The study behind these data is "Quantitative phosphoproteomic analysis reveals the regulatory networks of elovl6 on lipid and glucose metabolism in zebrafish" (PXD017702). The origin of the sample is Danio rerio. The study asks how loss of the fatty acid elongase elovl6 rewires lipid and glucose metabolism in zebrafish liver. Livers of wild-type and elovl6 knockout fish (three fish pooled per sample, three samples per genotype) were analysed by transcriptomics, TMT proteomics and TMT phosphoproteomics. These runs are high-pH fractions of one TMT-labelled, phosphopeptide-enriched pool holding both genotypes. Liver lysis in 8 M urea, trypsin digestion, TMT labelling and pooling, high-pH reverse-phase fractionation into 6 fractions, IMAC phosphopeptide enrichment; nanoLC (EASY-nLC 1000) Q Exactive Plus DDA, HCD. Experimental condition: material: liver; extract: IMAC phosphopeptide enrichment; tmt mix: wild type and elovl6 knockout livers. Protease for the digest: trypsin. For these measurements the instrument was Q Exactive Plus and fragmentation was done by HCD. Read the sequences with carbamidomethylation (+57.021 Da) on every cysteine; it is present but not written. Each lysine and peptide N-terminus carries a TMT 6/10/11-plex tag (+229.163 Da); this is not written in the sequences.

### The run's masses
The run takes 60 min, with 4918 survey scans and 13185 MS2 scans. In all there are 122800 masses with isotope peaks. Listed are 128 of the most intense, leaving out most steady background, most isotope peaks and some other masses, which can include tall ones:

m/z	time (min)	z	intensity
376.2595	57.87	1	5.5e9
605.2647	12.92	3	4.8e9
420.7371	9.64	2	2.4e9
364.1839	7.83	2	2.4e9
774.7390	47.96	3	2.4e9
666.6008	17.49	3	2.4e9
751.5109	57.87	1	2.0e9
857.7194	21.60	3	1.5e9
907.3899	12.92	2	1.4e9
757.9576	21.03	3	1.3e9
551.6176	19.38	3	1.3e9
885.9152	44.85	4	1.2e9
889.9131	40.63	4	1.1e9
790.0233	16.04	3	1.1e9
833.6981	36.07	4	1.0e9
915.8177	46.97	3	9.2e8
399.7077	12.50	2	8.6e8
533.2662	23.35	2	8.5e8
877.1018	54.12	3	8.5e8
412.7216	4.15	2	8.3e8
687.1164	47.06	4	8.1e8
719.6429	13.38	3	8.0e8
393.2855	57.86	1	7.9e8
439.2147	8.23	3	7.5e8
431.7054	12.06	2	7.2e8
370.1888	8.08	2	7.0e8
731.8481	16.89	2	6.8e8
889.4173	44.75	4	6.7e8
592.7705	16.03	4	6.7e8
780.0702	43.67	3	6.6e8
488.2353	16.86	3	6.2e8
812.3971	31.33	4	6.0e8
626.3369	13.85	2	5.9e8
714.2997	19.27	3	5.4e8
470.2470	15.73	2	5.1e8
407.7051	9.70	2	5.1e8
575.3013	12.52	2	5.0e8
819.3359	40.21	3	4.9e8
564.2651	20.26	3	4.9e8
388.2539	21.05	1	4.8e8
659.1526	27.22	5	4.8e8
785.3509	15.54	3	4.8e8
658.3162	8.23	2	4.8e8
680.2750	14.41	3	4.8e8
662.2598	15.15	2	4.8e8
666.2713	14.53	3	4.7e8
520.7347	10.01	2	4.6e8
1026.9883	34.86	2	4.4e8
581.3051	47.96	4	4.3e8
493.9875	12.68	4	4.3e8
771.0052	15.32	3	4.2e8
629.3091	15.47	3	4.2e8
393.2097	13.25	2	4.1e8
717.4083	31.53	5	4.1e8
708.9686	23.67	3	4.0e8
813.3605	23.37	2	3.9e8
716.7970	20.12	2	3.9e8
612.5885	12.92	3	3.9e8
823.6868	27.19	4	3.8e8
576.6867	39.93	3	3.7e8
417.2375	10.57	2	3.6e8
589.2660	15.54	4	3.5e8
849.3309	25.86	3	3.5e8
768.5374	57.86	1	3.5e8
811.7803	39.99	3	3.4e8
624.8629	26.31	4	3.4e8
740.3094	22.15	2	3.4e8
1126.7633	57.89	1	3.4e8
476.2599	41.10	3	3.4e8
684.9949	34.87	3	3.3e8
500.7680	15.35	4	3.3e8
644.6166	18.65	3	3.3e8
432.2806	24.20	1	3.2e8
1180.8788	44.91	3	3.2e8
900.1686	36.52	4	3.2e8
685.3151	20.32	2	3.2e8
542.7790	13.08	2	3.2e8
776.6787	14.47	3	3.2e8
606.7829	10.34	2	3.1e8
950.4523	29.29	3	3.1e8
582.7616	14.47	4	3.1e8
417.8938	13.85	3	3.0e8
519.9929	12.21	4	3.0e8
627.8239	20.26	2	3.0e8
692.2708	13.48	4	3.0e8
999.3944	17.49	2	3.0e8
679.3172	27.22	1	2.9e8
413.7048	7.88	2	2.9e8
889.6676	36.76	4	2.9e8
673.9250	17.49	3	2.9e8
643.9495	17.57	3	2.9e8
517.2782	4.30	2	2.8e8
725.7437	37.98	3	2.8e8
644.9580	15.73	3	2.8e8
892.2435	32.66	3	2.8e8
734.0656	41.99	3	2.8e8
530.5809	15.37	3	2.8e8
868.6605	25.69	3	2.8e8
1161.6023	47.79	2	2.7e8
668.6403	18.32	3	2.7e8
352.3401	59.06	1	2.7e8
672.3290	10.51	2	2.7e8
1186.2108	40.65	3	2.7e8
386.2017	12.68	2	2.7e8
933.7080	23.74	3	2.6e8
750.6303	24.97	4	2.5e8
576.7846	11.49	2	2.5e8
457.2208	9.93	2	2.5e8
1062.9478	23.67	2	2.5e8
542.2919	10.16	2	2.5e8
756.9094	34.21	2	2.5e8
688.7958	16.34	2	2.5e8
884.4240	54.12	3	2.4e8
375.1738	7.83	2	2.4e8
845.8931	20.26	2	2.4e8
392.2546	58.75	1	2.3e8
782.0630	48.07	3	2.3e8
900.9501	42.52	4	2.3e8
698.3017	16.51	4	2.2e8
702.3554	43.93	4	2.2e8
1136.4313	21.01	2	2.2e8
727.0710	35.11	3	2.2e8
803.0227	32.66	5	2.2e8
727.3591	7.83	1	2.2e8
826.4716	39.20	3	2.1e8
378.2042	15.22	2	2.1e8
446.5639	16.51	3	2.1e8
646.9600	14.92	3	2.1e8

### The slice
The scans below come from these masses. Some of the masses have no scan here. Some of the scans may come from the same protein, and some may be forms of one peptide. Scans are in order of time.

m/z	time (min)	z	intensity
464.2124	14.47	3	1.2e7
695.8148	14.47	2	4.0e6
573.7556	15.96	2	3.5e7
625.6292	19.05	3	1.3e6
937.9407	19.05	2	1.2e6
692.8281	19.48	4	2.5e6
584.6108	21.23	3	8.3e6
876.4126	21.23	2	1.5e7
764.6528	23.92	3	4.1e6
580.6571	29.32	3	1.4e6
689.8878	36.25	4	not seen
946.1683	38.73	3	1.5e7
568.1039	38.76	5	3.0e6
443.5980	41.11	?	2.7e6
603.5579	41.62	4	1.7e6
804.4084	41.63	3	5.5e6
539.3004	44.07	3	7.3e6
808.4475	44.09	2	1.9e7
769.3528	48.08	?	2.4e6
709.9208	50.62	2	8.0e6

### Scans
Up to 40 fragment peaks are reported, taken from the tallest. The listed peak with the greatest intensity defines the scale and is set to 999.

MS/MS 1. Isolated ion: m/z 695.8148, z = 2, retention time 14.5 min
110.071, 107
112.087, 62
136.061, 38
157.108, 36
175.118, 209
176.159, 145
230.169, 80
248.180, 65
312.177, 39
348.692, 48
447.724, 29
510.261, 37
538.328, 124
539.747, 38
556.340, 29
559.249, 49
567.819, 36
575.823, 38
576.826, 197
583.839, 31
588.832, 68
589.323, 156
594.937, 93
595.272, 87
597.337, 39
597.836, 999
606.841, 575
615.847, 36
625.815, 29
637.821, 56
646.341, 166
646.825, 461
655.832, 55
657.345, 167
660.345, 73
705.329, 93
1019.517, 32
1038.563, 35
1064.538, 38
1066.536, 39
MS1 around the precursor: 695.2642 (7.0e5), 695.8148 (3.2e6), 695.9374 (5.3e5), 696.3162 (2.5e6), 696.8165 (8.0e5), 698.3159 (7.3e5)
Ions assigned: 175.118 y1; 312.177 y2; 657.345 y5; 157.108 y1-H2O; 646.825 prec-H3PO4++; 110.071 imm(H); 112.087 imm(R-NH3); 230.169 intact tag
Sequence: S(+79.97)RT(+79.97)PTFHR 0.70; alternatively S(+79.97)RTPT(+79.97)FHR 0.15; alternatively SRT(+79.97)PT(+79.97)FHR 0.05
Positional isomers that this scan does not fully resolve.
Protein: E3 ubiquitin-protein ligase RBBP6 isoform 1 (rbbp6, E7EXE9)

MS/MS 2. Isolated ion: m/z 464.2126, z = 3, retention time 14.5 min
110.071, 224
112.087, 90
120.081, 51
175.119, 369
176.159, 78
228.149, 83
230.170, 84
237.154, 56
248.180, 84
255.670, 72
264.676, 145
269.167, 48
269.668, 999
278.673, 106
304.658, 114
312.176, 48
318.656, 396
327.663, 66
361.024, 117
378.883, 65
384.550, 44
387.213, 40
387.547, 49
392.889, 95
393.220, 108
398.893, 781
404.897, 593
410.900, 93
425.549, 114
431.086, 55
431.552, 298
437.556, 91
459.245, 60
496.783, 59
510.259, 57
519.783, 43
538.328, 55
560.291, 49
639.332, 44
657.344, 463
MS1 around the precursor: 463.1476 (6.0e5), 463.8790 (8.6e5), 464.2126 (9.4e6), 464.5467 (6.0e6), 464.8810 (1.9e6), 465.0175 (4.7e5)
Ions assigned: 175.119 y1; 312.176 y2; 459.245 y3; 560.291 y4; 657.344 y5; 639.332 y5-H2O; 228.149 b2-H3PO4++; 318.656 b3-H3PO4++; 431.552 prec-H3PO4+++; 110.071 imm(H); 112.087 imm(R-NH3); 120.081 imm(F); 230.170 intact tag
Sequence: S(+79.97)RT(+79.97)PTFHR 0.99
Protein: E3 ubiquitin-protein ligase RBBP6 isoform 1 (rbbp6, E7EXE9)

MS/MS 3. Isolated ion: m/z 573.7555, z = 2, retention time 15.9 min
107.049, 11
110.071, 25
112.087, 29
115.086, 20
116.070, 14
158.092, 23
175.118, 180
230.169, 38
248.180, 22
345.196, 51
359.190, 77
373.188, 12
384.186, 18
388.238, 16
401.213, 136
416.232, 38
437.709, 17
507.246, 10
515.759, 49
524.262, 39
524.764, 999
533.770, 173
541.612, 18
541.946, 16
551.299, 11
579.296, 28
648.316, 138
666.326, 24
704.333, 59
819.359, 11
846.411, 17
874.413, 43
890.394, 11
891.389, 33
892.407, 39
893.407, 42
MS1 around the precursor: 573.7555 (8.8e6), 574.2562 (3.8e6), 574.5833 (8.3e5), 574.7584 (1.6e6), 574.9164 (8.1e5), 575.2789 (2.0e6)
Ions assigned: 175.118 y1; 401.213 y3; 345.196 b1; 416.232 b2; 579.296 b3; 158.092 y1-NH3; 384.186 y3-NH3; 704.333 y6-H3PO4; 648.316 b4-H3PO4; 874.413 b6-H3PO4; 388.238 a2; 551.299 a3; 524.764 prec-H3PO4++; 112.087 imm(R-NH3); 230.169 intact tag
Sequence: DAYS(+79.97)PER 0.99
Protein: E3 ubiquitin-protein ligase RBBP6 isoform 1 (rbbp6, E7EXE9)

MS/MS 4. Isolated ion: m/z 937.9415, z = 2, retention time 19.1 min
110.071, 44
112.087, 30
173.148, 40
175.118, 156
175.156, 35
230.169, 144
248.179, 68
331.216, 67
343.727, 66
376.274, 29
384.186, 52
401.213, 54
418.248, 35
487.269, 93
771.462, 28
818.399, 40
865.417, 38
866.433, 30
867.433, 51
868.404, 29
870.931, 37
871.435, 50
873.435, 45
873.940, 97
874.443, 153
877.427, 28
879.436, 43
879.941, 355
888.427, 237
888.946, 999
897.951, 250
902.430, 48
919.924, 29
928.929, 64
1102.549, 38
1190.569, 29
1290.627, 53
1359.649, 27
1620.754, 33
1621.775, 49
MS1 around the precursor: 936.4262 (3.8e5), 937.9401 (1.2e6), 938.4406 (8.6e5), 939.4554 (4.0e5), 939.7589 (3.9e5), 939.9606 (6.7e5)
Ions assigned: 175.118 y1; 401.213 y3; 902.430 y8; 1102.549 y10; 1290.627 y12; 331.216 b1; 418.248 b2; 384.186 y3-NH3; 1359.649 y13-H3PO4; 487.269 b3-H3PO4; 888.946 prec-H3PO4++; 928.929 prec-H2O++; 112.087 imm(R-NH3); 230.169 intact tag
Sequence: TSS(+79.97)TSSISQQASPER 0.95
Protein: Phosphatidylinositol 4-kinase alpha (pi4kaa, A0A8M3AWF4)

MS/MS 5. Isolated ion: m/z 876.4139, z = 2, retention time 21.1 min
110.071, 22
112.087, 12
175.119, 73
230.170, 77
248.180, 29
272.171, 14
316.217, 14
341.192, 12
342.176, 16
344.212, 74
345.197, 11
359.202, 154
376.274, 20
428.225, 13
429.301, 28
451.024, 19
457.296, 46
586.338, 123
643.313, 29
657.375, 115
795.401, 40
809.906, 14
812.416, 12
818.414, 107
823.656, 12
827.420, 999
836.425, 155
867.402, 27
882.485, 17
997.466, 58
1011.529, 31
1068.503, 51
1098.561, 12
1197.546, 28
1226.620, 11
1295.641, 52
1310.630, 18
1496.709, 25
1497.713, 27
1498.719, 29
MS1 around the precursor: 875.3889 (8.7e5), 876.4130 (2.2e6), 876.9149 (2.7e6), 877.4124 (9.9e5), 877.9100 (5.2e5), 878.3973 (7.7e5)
Ions assigned: 175.119 y1; 359.202 y3; 344.212 b1; 457.296 b2; 586.338 b3; 657.375 b4; 882.485 b6; 1011.529 b7; 1098.561 b8; 1226.620 b9; 341.192 y3-H2O; 342.176 y3-NH3; 428.225 y4-H3PO4; 643.313 y6-H3PO4; 997.466 y9-H3PO4; 1068.503 y10-H3PO4; 1197.546 y11-H3PO4; 1310.630 y12-H3PO4; 1295.641 b10-H3PO4; 316.217 a1; 429.301 a2; 827.420 prec-H3PO4++; 867.402 prec-H2O++; 112.087 imm(R-NH3); 230.170 intact tag
Sequence: NLEAPQESQS(+79.97)PSR 0.99
Protein: E3 ubiquitin-protein ligase RBBP6 isoform 1 (rbbp6, E7EXE9)

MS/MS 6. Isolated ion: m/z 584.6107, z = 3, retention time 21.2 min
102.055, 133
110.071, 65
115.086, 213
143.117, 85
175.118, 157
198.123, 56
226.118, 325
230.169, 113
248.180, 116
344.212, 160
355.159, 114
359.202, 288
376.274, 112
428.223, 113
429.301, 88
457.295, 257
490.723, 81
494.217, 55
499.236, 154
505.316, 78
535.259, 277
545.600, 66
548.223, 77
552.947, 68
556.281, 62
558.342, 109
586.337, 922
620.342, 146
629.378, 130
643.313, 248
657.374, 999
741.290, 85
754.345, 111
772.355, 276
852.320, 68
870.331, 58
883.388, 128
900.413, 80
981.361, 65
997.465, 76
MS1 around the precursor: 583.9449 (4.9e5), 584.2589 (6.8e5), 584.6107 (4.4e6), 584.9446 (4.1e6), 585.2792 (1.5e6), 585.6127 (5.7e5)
The same neutral mass as scan 5, in a different charge state and at about the same time. Shared peaks include scan 5's b1, b2, b3, b4, y1 and y3.
Ions assigned: 175.118 y1; 359.202 y3; 741.290 y6; 870.331 y7; 548.223 y9++; 344.212 b1; 457.295 b2; 586.337 b3; 657.374 b4; 428.223 y4-H3PO4; 556.281 y5-H3PO4; 643.313 y6-H3PO4; 772.355 y7-H3PO4; 852.320 y7-H2O; 900.413 y8-H3PO4; 981.361 y8-NH3; 997.465 y9-H3PO4; 499.236 y9-H3PO4++; 429.301 a2; 558.342 a3; 629.378 a4; 198.123 int PQ-CO; 226.118 int PQ; 355.159 int PQE; 102.055 imm(E); 230.169 intact tag
Sequence: NLEAPQESQS(+79.97)PSR 0.98
Protein: E3 ubiquitin-protein ligase RBBP6 isoform 1 (rbbp6, E7EXE9)

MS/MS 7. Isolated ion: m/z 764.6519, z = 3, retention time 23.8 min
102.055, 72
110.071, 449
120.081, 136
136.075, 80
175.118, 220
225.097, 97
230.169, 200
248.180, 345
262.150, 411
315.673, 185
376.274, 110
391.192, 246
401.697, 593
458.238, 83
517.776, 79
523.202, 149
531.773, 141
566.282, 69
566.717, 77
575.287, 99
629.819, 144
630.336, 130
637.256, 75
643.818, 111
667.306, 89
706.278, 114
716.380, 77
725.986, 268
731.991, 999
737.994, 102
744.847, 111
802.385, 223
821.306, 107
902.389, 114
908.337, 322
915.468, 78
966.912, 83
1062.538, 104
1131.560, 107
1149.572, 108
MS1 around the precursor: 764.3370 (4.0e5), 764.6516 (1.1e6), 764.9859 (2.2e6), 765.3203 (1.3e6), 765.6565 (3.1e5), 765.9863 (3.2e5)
Ions assigned: 175.118 y1; 262.150 y2; 391.192 y3; 637.256 y5; 630.336 b3; 315.673 b3++; 802.385 b5; 401.697 b5++; 915.468 b6; 458.238 b6++; 1062.538 b7; 531.773 b7++; 1149.572 b8; 575.287 b8++; 643.818 b9++; 744.847 b11++; 706.278 y6-H3PO4; 821.306 y7-H3PO4; 908.337 y8-H3PO4; 523.202 y9-H3PO4++; 566.717 y10-H3PO4++; 1131.560 b8-H2O; 566.282 b8-H2O++; 902.389 b14-H3PO4++; 966.912 b15-H3PO4++; 731.991 prec-H3PO4+++; 225.097 int SH; 102.055 imm(E); 110.071 imm(H); 120.081 imm(F); 230.169 intact tag
Sequence: REDGDLFSHSDS(+79.97)MDESR 0.99
Protein: E3 ubiquitin-protein ligase RBBP6 isoform 1 (rbbp6, E7EXE9)

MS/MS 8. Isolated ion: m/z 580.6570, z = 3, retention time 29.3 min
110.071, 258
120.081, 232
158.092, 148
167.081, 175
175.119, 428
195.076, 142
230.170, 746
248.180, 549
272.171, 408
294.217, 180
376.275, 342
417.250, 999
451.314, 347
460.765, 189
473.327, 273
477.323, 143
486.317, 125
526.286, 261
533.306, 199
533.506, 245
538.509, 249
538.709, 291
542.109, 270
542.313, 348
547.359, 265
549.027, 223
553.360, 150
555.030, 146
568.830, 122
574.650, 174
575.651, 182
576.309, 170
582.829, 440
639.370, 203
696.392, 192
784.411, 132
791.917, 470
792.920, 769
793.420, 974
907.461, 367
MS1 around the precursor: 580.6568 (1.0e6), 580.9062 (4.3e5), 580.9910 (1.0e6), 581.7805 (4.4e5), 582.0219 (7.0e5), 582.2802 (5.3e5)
Ions assigned: 175.119 y1; 576.309 y5; 907.461 y8; 294.217 b1++; 417.250 b3++; 460.765 b4++; 526.286 b5++; 582.829 b6++; 639.370 b7++; 696.392 b8++; 158.092 y1-NH3; 574.650 prec-H2O+++; 230.170 intact tag
Sequence: KMDSMLINSSR 0.99
Protein: E3 ubiquitin-protein ligase RBBP6 isoform 1 (rbbp6, E7EXE9)

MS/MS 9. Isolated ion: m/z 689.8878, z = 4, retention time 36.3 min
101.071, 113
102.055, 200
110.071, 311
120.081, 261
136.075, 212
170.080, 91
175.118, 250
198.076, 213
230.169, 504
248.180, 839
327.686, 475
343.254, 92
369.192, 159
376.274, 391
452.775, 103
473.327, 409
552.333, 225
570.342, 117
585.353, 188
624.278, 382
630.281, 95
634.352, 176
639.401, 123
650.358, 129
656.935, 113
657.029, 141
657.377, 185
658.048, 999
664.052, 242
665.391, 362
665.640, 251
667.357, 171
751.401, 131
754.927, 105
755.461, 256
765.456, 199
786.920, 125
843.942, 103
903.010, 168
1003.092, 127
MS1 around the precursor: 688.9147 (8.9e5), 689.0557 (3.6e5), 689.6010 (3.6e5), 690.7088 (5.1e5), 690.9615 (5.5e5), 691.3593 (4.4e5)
Ions assigned: 175.118 y1; 327.686 y5++; 343.254 b1; 585.353 b3; 755.461 b5; 765.456 y11-H3PO4++; 903.010 y14-H3PO4++; 1003.092 b15-H3PO4++; 665.391 prec-H3PO4++++; 101.071 imm(Q); 102.055 imm(E); 230.169 intact tag; 665.640 prec-H3PO4++++ iso1
Sequence: LQNLGVSTSPLKPQT(+79.97)PPRER 0.75; alternatively LQNLGVSTS(+79.97)PLKPQTPPRER 0.10
Positional isomers that this scan does not fully resolve.
Protein: Myotubularin-related protein 6 (mtmr6, Q803S4)

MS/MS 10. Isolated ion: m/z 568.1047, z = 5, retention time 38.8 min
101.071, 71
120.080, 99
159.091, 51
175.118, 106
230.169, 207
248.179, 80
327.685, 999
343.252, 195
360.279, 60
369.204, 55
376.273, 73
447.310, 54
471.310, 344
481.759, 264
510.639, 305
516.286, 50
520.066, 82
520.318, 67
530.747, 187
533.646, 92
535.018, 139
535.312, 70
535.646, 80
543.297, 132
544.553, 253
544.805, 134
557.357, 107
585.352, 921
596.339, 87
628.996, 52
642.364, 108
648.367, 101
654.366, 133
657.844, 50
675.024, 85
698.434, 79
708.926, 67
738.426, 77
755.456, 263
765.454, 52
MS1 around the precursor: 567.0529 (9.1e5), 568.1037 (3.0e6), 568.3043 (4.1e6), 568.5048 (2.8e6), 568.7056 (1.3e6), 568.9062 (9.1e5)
Ions assigned: 175.118 y1; 654.366 y5; 327.685 y5++; 530.747 y8++; 543.297 y11+++; 343.252 b1; 471.310 b2; 585.352 b3; 698.434 b4; 755.456 b5; 369.204 y6-H3PO4++; 481.759 y8-H3PO4++; 765.454 y11-H3PO4++; 738.426 b5-NH3; 557.357 a3; 101.071 imm(Q); 230.169 intact tag
Sequence: LQNLGVSTS(+79.97)PLKPQT(+79.97)PPRER 0.75; alternatively LQNLGVS(+79.97)TSPLKPQT(+79.97)PPRER 0.15; alternatively LQNLGVST(+79.97)SPLKPQT(+79.97)PPRER 0.05
Positional isomers that this scan does not fully resolve.
Protein: Myotubularin-related protein 6 (mtmr6, Q803S4)

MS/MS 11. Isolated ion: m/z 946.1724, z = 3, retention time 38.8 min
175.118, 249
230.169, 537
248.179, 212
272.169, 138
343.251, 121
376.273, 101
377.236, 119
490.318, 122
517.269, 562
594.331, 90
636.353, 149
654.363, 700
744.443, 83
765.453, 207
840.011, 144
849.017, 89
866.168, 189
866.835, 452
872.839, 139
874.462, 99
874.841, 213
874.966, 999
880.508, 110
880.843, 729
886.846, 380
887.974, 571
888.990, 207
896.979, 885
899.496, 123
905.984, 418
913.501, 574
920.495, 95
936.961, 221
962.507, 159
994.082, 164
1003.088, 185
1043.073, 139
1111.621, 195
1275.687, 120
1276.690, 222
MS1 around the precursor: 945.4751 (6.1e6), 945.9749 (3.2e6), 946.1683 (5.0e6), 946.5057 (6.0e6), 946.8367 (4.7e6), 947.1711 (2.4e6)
Ions assigned: 175.118 y1; 654.363 y5; 343.251 b1; 888.990 b12++; 636.353 y5-H2O; 962.507 y8-H3PO4; 765.453 y11-H3PO4++; 899.496 y13-H3PO4++; 1111.621 b9-H3PO4; 840.011 b12-H3PO4++; 880.508 b12-NH3++; 1043.073 b15-H3PO4++; 913.501 prec-H3PO4+++; 230.169 intact tag
Sequence: LQNLGVSTS(+79.97)PLKPQT(+79.97)PPRER 0.70; alternatively LQNLGVS(+79.97)TSPLKPQT(+79.97)PPRER 0.10; alternatively LQNLGVST(+79.97)SPLKPQT(+79.97)PPRER 0.05
Positional isomers that this scan does not fully resolve.
Protein: Myotubularin-related protein 6 (mtmr6, Q803S4)

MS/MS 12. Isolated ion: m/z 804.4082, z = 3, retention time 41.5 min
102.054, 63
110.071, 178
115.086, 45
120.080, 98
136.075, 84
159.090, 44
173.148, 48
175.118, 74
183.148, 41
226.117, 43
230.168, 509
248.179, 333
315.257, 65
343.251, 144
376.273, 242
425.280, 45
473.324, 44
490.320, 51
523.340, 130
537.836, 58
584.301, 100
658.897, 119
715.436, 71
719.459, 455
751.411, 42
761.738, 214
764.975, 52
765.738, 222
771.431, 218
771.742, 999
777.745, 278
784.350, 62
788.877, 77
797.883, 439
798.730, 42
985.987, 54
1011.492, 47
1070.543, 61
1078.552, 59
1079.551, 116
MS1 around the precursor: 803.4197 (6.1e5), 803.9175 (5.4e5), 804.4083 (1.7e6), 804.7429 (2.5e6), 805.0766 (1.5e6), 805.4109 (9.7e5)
Ions assigned: 376.273 y1; 523.340 y2; 719.459 y4; 343.251 b1; 490.320 b2; 751.411 b5; 1011.492 b7; 584.301 b8++; 985.987 y16-H3PO4++; 797.883 b13-H3PO4++; 315.257 a1; 771.742 prec-H3PO4+++; 798.730 prec-NH3+++; 102.054 imm(E); 120.080 imm(F); 230.168 intact tag
Sequence: LFSSSMERPSSSS(+79.97)PVFK 0.85; alternatively LFSSSMERPSSS(+79.97)SPVFK 0.05
Positional isomers that this scan does not fully resolve.
Protein: Zinc finger protein 638 isoform X1 (znf638, A0AC58G3M4)

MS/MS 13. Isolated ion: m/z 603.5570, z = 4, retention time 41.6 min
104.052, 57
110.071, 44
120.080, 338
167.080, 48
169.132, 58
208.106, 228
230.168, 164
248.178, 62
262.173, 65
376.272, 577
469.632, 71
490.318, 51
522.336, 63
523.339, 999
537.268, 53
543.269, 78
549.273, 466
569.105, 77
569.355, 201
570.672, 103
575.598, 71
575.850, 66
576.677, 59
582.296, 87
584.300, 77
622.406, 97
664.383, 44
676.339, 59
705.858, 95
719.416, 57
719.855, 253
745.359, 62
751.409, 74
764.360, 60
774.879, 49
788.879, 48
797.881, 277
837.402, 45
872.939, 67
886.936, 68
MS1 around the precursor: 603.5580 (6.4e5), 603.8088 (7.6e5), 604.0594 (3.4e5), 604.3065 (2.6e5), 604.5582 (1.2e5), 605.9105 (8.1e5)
The same neutral mass as scan 12, at another charge and at about the same time. Shared peaks include scan 12's b2, b5, b8++, y1 and y2.
Ions assigned: 376.272 y1; 523.339 y2; 262.173 y2++; 622.406 y3; 490.318 b2; 664.383 b4; 751.409 b5; 584.300 b8++; 676.339 b10++; 719.855 b11++; 797.881 b13-H3PO4++; 104.052 imm(M); 120.080 imm(F); 230.168 intact tag
Sequence: LFSSSMERPSSSS(+79.97)PVFK 0.80; alternatively LFSSSMERPSSS(+79.97)SPVFK 0.15
Positional isomers that this scan does not fully resolve.
Protein: Zinc finger protein 638 isoform X1 (znf638, A0AC58G3M4)

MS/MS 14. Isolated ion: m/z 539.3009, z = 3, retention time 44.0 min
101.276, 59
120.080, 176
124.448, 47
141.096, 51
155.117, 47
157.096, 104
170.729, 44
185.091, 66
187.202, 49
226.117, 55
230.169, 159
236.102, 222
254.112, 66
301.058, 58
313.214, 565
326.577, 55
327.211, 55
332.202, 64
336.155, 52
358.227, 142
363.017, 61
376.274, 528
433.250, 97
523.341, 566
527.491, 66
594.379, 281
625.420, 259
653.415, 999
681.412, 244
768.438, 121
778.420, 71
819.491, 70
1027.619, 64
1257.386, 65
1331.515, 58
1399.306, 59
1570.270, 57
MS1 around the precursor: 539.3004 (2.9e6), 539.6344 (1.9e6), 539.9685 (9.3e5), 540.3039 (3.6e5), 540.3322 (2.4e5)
Ions assigned: 376.274 y1; 523.341 y2; 594.379 y3; 681.412 y4; 768.438 y5; 433.250 y6++; 358.227 b1; 332.202 y4-H2O++; 653.415 b4-H3PO4; 157.096 int PS-CO; 185.091 int PS; 120.080 imm(F); 230.169 intact tag
Sequence: QLS(+79.97)LPSSAFK 0.99
Protein: Myotubularin-related protein 12 isoform X1 (mtmr12, A0ACD6B7K6)

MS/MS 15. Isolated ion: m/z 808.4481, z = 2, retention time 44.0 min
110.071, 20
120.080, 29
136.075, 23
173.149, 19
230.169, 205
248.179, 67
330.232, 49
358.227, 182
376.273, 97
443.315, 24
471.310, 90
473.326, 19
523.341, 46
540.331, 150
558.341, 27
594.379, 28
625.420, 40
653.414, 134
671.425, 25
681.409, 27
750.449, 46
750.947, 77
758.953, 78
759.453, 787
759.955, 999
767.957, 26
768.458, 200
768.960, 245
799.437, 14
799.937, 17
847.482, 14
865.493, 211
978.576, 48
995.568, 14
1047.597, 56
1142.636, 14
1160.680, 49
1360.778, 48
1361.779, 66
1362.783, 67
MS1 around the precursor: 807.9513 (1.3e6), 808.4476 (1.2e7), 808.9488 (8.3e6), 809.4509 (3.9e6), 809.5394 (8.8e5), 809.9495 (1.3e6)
The same neutral mass as scan 14, in a different charge state and at about the same time. Shared peaks include scan 14's b1, y1, y2, y3 and y4.
Ions assigned: 376.273 y1; 523.341 y2; 594.379 y3; 681.409 y4; 865.493 y6; 978.576 y7; 358.227 b1; 471.310 b2; 847.482 y6-H2O; 1047.597 y8-H3PO4; 1160.680 y9-H3PO4; 540.331 b3-H3PO4; 653.414 b4-H3PO4; 995.568 b8-H3PO4; 1142.636 b9-H3PO4; 330.232 a1; 443.315 a2; 759.453 prec-H3PO4++; 799.437 prec-H2O++; 120.080 imm(F); 230.169 intact tag; 759.955 prec-H3PO4++ iso1; 799.937 prec-H2O++ iso1
Sequence: QLS(+79.97)LPSSAFK 0.98
Protein: Myotubularin-related protein 12 isoform X1 (mtmr12, A0ACD6B7K6)

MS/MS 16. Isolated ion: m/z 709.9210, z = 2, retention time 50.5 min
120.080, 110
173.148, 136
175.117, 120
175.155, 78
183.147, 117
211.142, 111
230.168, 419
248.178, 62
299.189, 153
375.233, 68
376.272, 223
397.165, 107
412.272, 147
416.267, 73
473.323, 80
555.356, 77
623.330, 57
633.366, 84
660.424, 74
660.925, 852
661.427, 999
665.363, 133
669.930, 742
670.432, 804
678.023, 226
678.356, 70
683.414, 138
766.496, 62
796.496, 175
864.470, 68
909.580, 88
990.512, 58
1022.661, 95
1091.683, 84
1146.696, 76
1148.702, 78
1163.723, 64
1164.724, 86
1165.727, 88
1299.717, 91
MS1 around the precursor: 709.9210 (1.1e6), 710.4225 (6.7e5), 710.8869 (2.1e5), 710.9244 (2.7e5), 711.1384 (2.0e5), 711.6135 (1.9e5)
Ions assigned: 175.117 y1; 555.356 y5; 683.414 y7; 796.496 y8; 909.580 y9; 1022.661 y10; 397.165 b1; 623.330 b3; 864.470 b6; 412.272 b2-H3PO4; 766.496 b6-H3PO4; 660.925 prec-H3PO4++; 230.168 intact tag; 661.427 prec-H3PO4++ iso1
Sequence: S(+79.97)LILGAPLLGR 0.99
Protein: Myotubularin-related protein 6 (mtmr6, Q803S4)

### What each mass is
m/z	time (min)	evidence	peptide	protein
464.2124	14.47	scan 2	S(+79.97)RT(+79.97)PTFHR	rbbp6
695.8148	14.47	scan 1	S(+79.97)RT(+79.97)PTFHR (site uncertain)	rbbp6
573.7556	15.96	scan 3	DAYS(+79.97)PER	rbbp6
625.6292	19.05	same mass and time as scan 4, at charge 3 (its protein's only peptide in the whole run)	TSS(+79.97)TSSISQQASPER	pi4kaa (rests on one peptide)
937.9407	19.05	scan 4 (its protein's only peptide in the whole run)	TSS(+79.97)TSSISQQASPER	pi4kaa (rests on one peptide)
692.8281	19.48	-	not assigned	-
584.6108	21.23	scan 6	NLEAPQESQS(+79.97)PSR	rbbp6
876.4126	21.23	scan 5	NLEAPQESQS(+79.97)PSR	rbbp6
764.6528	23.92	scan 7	REDGDLFSHSDS(+79.97)MDESR	rbbp6
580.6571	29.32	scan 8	KMDSMLINSSR	rbbp6
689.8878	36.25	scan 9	LQNLGVSTSPLKPQT(+79.97)PPRER (site uncertain)	mtmr6
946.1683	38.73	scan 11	LQNLGVSTS(+79.97)PLKPQT(+79.97)PPRER (site uncertain)	mtmr6
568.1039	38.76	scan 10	LQNLGVSTS(+79.97)PLKPQT(+79.97)PPRER (site uncertain)	mtmr6
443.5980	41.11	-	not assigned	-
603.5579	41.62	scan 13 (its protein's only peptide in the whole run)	LFSSSMERPSSSS(+79.97)PVFK (site uncertain)	znf638 (rests on one peptide)
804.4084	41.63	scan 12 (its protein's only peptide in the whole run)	LFSSSMERPSSSS(+79.97)PVFK (site uncertain)	znf638 (rests on one peptide)
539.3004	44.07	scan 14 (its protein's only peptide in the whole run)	QLS(+79.97)LPSSAFK	mtmr12 (rests on one peptide)
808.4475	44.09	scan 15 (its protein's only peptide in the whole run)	QLS(+79.97)LPSSAFK	mtmr12 (rests on one peptide)
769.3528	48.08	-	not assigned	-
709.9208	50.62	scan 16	S(+79.97)LILGAPLLGR	mtmr6

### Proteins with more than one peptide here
- Scans 1, 2, 3, 5, 6, 7 and 8: 5 peptides of E3 ubiquitin-protein ligase RBBP6 isoform 1 (rbbp6, E7EXE9). These scans cover residues 735-742, 859-865, 960-976, 981-991 and 1538-1550 of its 1766 residues.
- Scans 9, 10, 11 and 16: 2 peptides of Myotubularin-related protein 6 (mtmr6, Q803S4). These scans cover residues 539-558 and 566-576 of its 643 residues.